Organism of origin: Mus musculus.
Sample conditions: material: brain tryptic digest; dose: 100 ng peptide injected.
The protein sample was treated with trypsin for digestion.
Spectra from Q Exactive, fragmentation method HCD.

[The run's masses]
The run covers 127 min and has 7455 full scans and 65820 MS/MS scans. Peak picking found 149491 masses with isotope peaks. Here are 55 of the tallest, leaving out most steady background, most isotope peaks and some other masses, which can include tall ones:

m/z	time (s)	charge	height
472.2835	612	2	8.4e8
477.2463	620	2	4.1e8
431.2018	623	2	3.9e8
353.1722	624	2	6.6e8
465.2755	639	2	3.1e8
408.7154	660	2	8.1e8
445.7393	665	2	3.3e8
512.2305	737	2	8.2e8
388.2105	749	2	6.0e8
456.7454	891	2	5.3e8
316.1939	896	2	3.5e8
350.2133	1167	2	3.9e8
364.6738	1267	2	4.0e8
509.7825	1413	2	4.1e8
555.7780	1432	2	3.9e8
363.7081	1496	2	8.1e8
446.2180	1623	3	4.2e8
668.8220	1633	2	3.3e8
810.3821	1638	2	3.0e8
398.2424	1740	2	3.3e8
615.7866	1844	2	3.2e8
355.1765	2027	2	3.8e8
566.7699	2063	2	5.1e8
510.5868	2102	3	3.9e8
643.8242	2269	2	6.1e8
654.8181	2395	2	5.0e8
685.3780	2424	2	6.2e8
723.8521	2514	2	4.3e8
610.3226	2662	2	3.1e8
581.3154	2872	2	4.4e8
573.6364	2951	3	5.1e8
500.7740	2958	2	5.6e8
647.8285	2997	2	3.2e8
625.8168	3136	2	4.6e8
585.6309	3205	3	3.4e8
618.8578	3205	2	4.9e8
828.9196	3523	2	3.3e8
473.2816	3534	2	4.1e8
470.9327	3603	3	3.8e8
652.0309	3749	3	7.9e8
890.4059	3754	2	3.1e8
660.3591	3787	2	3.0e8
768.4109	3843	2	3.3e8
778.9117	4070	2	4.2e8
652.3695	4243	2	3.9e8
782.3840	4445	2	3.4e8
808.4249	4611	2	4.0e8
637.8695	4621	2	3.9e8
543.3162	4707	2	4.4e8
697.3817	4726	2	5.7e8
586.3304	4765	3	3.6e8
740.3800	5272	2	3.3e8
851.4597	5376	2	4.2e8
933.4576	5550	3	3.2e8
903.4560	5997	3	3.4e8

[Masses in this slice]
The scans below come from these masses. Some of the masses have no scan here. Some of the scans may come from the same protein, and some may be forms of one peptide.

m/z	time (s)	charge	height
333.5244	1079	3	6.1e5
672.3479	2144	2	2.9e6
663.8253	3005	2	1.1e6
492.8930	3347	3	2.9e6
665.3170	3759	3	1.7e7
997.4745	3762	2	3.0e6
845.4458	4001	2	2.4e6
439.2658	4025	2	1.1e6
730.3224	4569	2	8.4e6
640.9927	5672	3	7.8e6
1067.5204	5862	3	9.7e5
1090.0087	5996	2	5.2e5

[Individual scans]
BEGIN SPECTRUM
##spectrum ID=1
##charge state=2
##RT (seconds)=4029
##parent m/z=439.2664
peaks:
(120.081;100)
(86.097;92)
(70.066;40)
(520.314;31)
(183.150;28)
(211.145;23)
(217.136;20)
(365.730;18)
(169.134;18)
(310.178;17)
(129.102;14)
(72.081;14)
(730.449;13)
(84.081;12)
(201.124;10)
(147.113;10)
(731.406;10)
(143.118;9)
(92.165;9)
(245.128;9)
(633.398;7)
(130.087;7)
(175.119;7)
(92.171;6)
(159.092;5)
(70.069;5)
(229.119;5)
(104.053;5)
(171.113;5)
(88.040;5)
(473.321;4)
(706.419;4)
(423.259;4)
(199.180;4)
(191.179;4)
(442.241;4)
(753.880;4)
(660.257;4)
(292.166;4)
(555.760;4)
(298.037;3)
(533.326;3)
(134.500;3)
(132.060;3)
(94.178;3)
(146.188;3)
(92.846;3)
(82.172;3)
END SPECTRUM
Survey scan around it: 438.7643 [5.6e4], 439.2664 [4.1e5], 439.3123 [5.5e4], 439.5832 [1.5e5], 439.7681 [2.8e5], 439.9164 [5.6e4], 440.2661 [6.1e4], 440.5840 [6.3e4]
Annotation: 70.07 [imm. P]; 84.08 [imm. K-NH3]; 86.10 [imm. L/I]; 120.08 [imm. F]; 129.10 [y1-H2O]; 130.09 [y1-NH3]; 147.11 [y1]; 183.15 [int(PL-CO)]; 211.15 [int(PL)]; 217.14 [a2]; 245.13 [b2]; 292.17 [y2-H2O]; 310.18 [y2]; 365.73 [y6 2+]; 423.26 [y3]; 520.31 [y4]; 633.40 [y5]; 730.45 [y6]; 731.41 [b6]
Putative peptide: FPLPIYK
Confidence: 0.99
Protein: Solute carrier family 23 member 2 (Slc23a2, Q9EPR4)

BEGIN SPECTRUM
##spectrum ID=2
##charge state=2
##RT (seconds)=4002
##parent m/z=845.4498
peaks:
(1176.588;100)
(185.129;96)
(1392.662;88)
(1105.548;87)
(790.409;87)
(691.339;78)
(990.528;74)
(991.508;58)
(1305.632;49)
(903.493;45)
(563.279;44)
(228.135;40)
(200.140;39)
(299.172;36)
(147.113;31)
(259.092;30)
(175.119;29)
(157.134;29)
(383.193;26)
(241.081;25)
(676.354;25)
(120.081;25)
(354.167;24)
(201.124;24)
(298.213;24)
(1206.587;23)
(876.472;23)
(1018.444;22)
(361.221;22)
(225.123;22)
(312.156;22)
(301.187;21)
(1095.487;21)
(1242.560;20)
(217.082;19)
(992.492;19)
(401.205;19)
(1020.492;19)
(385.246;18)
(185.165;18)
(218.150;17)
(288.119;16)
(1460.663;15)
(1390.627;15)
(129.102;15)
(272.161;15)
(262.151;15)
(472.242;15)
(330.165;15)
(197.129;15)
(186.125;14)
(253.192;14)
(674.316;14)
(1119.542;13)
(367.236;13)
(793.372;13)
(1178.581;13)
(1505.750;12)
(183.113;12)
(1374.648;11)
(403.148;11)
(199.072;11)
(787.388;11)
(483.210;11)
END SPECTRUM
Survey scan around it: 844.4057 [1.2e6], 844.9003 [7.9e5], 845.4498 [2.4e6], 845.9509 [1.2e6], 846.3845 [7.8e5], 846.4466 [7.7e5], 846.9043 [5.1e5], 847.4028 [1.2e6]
Annotation: 157.13 [a2]; 175.12 [y1]; 183.11 [int(LS-H2O)]; 185.13 [b2]; 199.07 [int(SE-H2O)]; 200.14 [int(VQ-CO)]; 201.12 [int(LS)]; 217.08 [int(SE)]; 228.14 [int(VQ)]; 262.15 [y2]; 272.16 [int(ALS)]; 288.12 [int(SEA)]; 298.21 [b3]; 312.16 [int(LSE-H2O)]; 330.17 [int(LSE)]; 361.22 [y3]; 367.24 [b4-H2O]; 385.25 [b4]; 401.21 [int(ALSE)]; 403.15 [int(SEAD)]; 563.28 [y5]; 674.32 [y6-NH3]; 691.34 [y6]; 787.39 [b8]; 790.41 [y7]; 903.49 [y8]; 990.53 [y9]; 1105.55 [y10]; 1176.59 [y11]; 1305.63 [y12]; 1374.65 [y13-H2O]; 1392.66 [y13]; 1505.75 [y14]
Putative peptide: LALSEADSLVQSDVSR
Confidence: 0.90
Protein: Mitochondrial import inner membrane translocase subunit Tim29 (Timm29, Q8BGX2)

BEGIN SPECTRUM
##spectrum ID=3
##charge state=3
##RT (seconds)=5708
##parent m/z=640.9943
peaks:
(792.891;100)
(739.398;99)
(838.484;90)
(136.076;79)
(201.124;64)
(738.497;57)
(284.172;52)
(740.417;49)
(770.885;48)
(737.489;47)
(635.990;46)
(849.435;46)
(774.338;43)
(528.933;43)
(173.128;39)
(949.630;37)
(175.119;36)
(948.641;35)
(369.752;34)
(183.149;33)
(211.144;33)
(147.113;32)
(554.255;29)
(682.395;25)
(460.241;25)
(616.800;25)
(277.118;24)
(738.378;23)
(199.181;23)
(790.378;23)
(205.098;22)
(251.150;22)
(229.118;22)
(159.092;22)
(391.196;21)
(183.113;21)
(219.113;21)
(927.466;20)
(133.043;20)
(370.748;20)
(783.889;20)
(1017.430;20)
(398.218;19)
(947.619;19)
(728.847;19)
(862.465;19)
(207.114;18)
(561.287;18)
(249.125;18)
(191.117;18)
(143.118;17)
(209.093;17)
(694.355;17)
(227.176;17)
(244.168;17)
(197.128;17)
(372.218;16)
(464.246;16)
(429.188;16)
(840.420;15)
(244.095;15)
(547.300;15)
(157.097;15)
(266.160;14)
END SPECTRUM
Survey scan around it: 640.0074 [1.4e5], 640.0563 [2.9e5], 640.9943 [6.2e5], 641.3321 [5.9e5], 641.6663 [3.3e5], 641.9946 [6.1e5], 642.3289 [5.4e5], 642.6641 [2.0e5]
Annotation: 133.04 [imm. C(cam)]; 147.11 [y1]; 173.13 [a2]; 183.11 [b2-H2O]; 201.12 [b2]; 266.16 [y2-H2O]; 284.17 [y2]; 682.40 [y6]; 739.40 [y7]; 838.48 [y8]
Putative peptide: ISFEEFC[Carbamidomethyl]AVVGGLDIHK
Confidence: 0.85
Protein: Calcineurin subunit B type 1 (Ppp3r1, Q63810)

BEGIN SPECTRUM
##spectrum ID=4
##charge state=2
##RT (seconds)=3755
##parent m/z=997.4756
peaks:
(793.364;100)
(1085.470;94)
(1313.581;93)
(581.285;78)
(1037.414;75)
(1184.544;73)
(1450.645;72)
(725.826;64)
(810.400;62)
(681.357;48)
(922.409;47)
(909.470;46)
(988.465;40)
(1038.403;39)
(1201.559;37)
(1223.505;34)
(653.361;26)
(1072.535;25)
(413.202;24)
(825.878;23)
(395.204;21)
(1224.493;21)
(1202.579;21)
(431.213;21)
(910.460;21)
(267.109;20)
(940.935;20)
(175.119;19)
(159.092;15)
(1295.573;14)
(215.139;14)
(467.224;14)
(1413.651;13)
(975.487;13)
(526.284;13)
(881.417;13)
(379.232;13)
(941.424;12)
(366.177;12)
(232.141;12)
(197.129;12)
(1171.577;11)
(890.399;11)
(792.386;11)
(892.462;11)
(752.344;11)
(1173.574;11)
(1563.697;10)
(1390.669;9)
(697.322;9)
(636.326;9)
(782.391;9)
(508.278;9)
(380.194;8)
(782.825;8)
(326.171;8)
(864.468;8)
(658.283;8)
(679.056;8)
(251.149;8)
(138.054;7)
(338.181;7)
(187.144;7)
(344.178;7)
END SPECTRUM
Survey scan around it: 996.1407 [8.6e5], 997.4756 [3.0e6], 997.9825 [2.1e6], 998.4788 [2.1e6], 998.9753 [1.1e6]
Annotation: 159.09 [imm. W]; 175.12 [y1]; 187.14 [a2]; 197.13 [b2-H2O]; 215.14 [b2]; 232.14 [y2]; 251.15 [int(LH)]; 267.11 [int(HE)]; 326.17 [b3-H2O]; 338.18 [int(SLH)]; 344.18 [b3]; 366.18 [int(HEV)]; 380.19 [int(LHE)]; 395.20 [y3]; 413.20 [b4-H2O]; 431.21 [b4]; 467.22 [int(ESLH)]; 526.28 [b5-H2O]; 581.29 [y4]; 653.36 [a6]; 681.36 [b6]; 725.83 [y11 2+]; 792.39 [b7-H2O]; 793.36 [y6]; 810.40 [b7]; 825.88 [y13 2+]; 890.40 [y14 2+]; 909.47 [b8]; 922.41 [y7]; 940.94 [y15 2+]; 988.47 [parent-H2O 2+]; 1072.54 [b9]; 1085.47 [y8]; 1173.57 [a10]; 1184.54 [y9]; 1201.56 [b10]; 1295.57 [y10-H2O]; 1313.58 [y10]; 1413.65 [b12]; 1450.65 [y11]
Putative peptide: LTESLHEVYEPDWYGR
Confidence: 0.99
Protein: Amphiphysin (Amph, Q7TQF7)

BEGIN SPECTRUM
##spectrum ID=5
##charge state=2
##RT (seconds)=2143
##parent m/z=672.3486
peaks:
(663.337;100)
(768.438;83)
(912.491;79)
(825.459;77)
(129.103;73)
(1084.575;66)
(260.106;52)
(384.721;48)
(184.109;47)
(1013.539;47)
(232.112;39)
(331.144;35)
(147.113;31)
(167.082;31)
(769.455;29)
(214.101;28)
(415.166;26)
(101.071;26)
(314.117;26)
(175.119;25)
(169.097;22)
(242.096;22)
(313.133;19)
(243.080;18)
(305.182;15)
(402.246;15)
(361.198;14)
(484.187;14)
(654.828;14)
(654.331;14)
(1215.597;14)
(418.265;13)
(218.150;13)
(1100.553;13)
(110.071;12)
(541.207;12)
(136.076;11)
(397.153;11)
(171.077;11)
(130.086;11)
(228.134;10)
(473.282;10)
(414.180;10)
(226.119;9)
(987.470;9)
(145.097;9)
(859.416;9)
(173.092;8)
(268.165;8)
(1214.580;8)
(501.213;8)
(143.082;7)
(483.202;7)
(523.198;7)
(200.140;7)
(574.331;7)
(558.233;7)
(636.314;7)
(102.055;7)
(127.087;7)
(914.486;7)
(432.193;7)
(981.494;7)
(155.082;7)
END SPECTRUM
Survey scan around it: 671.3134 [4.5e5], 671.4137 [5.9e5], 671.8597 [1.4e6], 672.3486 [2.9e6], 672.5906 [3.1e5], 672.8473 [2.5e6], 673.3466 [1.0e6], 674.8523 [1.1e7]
Annotation: 101.07 [a1]; 127.09 [int(GP-CO)]; 145.10 [int(AT-CO)]; 155.08 [int(GP)]; 173.09 [int(AT)]; 175.12 [y1]; 228.13 [int(GGL)]; 232.11 [a2]; 242.10 [b2-H2O]; 243.08 [b2-NH3]; 260.11 [b2]; 313.13 [b3-H2O]; 314.12 [b3-NH3]; 331.14 [b3]; 384.72 [y8 2+]; 402.25 [y4]; 414.18 [b4-H2O]; 415.17 [b4-NH3]; 432.19 [b4]; 473.28 [y5]; 501.21 [b5-H2O]; 558.23 [b6-H2O]; 574.33 [y6]; 663.34 [parent-H2O 2+]; 768.44 [y8]; 825.46 [y9]; 912.49 [y10]; 1013.54 [y11]; 1084.58 [y12]
Putative peptide: QMATSGPPTAGGLR
Confidence: 0.99
Protein: Small VCP/p97-interacting protein (Svip, Q3UZP4)

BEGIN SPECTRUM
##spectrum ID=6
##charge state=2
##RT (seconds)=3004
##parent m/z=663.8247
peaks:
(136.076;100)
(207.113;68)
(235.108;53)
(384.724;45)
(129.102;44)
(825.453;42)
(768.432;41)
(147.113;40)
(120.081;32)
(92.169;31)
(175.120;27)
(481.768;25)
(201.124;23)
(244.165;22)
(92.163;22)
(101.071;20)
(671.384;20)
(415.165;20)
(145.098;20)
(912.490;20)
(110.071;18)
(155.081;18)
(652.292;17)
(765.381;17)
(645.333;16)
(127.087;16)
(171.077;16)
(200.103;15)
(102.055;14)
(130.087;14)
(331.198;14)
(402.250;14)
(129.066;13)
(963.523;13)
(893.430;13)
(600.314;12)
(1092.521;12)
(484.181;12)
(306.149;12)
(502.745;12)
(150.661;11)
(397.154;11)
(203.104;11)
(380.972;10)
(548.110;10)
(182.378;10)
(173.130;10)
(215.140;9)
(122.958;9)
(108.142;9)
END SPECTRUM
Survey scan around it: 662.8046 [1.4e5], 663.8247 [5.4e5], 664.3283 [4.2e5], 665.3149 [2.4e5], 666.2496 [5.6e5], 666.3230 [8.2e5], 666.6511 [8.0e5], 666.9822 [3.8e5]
Relative to scan 5, this peptide measures about 17.05 Da lighter. Recurring here: scan 5's y1, y4, y8, y8 2+, y9 and y10.
Annotation: 101.07 [imm. Q]; 175.12 [y1]; 384.72 [y8 2+]; 397.15 [b4-H2O]; 402.25 [y4]; 415.17 [b4]; 484.18 [b5-H2O]; 671.38 [y7]; 768.43 [y8]; 825.45 [y9]; 912.49 [y10]
Putative peptide: [Gln->pyro-Glu]-QMATSGPPTAGGLR
Confidence: 0.90
Protein: Small VCP/p97-interacting protein (Svip, Q3UZP4)

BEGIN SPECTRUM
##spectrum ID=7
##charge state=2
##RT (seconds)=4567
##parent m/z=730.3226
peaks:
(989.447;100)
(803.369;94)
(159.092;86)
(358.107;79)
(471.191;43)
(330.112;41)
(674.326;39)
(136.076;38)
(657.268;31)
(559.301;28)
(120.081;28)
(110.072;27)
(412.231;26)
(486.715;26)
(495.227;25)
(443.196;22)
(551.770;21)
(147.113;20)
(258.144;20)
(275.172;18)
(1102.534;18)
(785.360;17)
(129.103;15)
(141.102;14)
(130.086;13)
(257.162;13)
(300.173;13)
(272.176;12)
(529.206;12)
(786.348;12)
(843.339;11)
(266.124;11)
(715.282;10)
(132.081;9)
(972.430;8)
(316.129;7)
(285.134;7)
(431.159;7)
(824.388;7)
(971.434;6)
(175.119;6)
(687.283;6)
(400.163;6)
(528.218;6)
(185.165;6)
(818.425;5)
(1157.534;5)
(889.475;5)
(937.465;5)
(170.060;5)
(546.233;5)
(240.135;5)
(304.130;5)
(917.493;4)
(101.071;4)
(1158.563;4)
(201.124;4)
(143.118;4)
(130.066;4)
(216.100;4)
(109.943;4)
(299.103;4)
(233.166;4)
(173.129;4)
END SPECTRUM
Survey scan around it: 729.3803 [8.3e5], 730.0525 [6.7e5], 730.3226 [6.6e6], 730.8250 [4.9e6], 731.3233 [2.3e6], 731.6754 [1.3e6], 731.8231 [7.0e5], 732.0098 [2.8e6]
Annotation: 101.07 [imm. Q]; 110.07 [imm. H]; 120.08 [imm. F]; 129.10 [y1-H2O]; 130.09 [y1-NH3]; 147.11 [y1]; 159.09 [imm. W]; 257.16 [y2-H2O]; 258.14 [y2-NH3]; 266.12 [int(HQ)]; 272.18 [int(LW-CO)]; 275.17 [y2]; 285.13 [int(FH)]; 300.17 [int(LW)]; 316.13 [int(WE)]; 330.11 [a3]; 358.11 [b3]; 400.16 [int(DFH)]; 412.23 [y3]; 431.16 [int(WED)]; 443.20 [a4]; 471.19 [b4]; 486.72 [y7-NH3 2+]; 495.23 [y7 2+]; 528.22 [int(DFHQ)]; 529.21 [int(EDFH)]; 551.77 [y8 2+]; 559.30 [y4]; 657.27 [b5]; 674.33 [y5]; 785.36 [y6-H2O]; 786.35 [y6-NH3]; 803.37 [y6]; 971.43 [y7-H2O]; 972.43 [y7-NH3]; 989.45 [y7]; 1102.53 [y8]
Putative peptide: C[Pyro-carbamidomethyl]DVLWEDFHQK
Confidence: 0.70
Protein: Amphiphysin (Amph, Q7TQF7), if the peptide is right

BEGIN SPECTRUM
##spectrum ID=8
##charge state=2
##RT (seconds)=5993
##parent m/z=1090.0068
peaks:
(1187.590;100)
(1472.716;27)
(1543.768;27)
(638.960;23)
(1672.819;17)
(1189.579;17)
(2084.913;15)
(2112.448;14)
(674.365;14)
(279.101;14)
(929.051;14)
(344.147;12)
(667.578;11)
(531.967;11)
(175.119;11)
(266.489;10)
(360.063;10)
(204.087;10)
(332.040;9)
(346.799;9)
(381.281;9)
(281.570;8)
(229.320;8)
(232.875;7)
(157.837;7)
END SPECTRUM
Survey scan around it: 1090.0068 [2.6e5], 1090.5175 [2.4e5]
Annotation: 175.12 [y1]; 279.10 [int(DY)]; 344.15 [b3]; 674.37 [y5]; 1187.59 [y9]; 1472.72 [y12]; 1543.77 [y13]; 1672.82 [y14]
Putative peptide: EVDYEAGDIPTEWEAWIR
Confidence: 0.90
Protein: NADH dehydrogenase [ubiquinone] 1 alpha subcomplex assembly factor 2 (Ndufaf2, Q59J78)

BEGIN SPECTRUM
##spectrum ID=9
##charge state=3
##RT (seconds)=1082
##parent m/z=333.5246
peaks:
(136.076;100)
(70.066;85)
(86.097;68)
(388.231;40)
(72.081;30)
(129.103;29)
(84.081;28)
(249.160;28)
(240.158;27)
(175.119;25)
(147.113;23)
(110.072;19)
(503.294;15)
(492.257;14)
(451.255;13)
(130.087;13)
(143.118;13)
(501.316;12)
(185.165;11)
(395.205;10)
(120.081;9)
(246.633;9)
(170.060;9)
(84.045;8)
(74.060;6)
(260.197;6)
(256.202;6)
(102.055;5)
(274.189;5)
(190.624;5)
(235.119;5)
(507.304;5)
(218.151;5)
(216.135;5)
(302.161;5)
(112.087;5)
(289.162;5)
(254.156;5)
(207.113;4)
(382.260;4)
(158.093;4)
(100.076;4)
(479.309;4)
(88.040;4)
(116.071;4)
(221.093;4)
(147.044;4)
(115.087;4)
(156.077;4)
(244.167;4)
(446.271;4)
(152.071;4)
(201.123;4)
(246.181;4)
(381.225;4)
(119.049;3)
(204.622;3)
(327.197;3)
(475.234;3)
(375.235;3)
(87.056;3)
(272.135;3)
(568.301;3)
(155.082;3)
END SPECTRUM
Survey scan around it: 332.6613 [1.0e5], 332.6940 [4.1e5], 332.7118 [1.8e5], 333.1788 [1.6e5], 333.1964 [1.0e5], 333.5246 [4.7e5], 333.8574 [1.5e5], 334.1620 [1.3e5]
Annotation: 70.07 [imm. P]; 72.08 [imm. V]; 112.09 [imm. R-NH3]; 136.08 [imm. Y]; 155.08 [b2]; 158.09 [y1-NH3]; 175.12 [y1]; 204.62 [b4 2+]; 246.63 [y4 2+]; 254.16 [b5 2+]; 395.21 [y3]; 451.26 [y8 2+]; 475.23 [y4-NH3]; 479.31 [a5]; 492.26 [y4]; 507.30 [b5]
Putative peptide: PGRPVPGYR
Confidence: 0.85
Protein: Contactin-associated protein 1 (Cntnap1, O54991)

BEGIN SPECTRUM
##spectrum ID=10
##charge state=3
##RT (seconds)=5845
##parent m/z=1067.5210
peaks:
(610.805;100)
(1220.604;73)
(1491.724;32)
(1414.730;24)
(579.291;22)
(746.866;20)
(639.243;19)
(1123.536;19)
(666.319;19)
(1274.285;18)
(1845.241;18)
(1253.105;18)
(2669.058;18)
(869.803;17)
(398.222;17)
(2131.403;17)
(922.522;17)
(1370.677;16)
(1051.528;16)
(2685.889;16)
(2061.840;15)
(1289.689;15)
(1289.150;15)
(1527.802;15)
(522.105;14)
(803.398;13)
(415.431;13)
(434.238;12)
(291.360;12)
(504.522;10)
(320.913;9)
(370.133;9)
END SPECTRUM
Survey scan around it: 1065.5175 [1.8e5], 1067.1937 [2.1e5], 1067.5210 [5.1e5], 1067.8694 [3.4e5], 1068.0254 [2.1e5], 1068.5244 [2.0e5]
Annotation: 579.29 [y5]; 610.81 [y11 2+]; 666.32 [y6]; 1123.54 [y10]; 1220.60 [y11]; 1253.11 [y24-H2O 2+]; 1491.72 [y14]
Putative peptide: GGTSPYNTLIAESVGFNPSSPPVFNSPGSYR picked at isotope +1
Confidence: 0.45
Runners-up: GGTSPYN[Deamidated]TLIAESVGFNPSSPPVFNSPGSYR 0.10
Protein: Adhesion G protein-coupled receptor L1 (Adgrl1, Q80TR1), if the peptide is right

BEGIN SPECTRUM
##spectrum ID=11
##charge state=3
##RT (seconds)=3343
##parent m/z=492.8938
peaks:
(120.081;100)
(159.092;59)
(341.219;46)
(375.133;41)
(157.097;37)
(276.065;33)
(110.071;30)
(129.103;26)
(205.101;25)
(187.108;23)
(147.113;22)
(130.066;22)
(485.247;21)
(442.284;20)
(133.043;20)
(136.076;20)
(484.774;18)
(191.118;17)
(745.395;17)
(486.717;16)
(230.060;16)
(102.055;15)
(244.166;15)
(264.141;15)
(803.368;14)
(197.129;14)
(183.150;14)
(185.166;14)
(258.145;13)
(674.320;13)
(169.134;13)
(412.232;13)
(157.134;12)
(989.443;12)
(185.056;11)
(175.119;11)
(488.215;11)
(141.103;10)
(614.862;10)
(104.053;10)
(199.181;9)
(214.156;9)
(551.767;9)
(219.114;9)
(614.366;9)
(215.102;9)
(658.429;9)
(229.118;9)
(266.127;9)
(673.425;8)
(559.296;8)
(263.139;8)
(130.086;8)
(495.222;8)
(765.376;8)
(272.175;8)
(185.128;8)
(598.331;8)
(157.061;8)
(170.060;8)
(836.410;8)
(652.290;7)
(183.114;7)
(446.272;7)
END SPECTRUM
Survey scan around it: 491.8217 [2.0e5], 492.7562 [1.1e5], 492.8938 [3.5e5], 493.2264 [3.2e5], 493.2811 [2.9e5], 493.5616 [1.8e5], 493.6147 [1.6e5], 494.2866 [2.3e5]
Annotation: 102.06 [imm. E]; 110.07 [imm. H]; 120.08 [imm. F]; 129.10 [y1-H2O]; 130.09 [y1-NH3]; 133.04 [a1]; 147.11 [y1]; 159.09 [imm. W]; 187.11 [int(DV-CO)]; 215.10 [int(DV)]; 258.15 [y2-NH3]; 276.07 [b2]; 375.13 [b3]; 412.23 [y3]; 486.72 [y7-NH3 2+]; 488.22 [b4]; 495.22 [y7 2+]; 551.77 [y8 2+]; 559.30 [y4]; 674.32 [y5]; 803.37 [y6]; 989.44 [y7]
Putative peptide: C[Carbamidomethyl]DVLWEDFHQK
Confidence: 0.99
Protein: Amphiphysin (Amph, Q7TQF7)

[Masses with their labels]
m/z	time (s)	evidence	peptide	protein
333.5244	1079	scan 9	PGRPVPGYR	Cntnap1
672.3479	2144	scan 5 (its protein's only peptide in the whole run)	QMATSGPPTAGGLR	Svip (rests on one peptide)
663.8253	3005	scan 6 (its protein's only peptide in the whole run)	[Gln->pyro-Glu]-QMATSGPPTAGGLR	Svip (rests on one peptide)
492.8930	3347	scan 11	C[Carbamidomethyl]DVLWEDFHQK	Amph
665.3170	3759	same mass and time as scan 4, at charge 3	LTESLHEVYEPDWYGR	Amph
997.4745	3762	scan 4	LTESLHEVYEPDWYGR	Amph
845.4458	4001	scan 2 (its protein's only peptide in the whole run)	LALSEADSLVQSDVSR	Timm29 (rests on one peptide)
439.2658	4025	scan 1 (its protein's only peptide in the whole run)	FPLPIYK	Slc23a2 (rests on one peptide)
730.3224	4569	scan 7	C[Pyro-carbamidomethyl]DVLWEDFHQK (uncertain)	Amph, if the peptide is right
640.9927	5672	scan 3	ISFEEFC[Carbamidomethyl]AVVGGLDIHK	Ppp3r1
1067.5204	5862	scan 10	GGTSPYNTLIAESVGFNPSSPPVFNSPGSYR picked at isotope +1 (only a guess)	Adgrl1, if the peptide is right
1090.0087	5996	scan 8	EVDYEAGDIPTEWEAWIR	Ndufaf2

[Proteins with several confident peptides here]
- Scans 4 and 11: 2 peptides of Amphiphysin (Amph, Q7TQF7). These scans cover residues 77-92 and 102-112 of its 686 residues. Scan 7 may belong here too.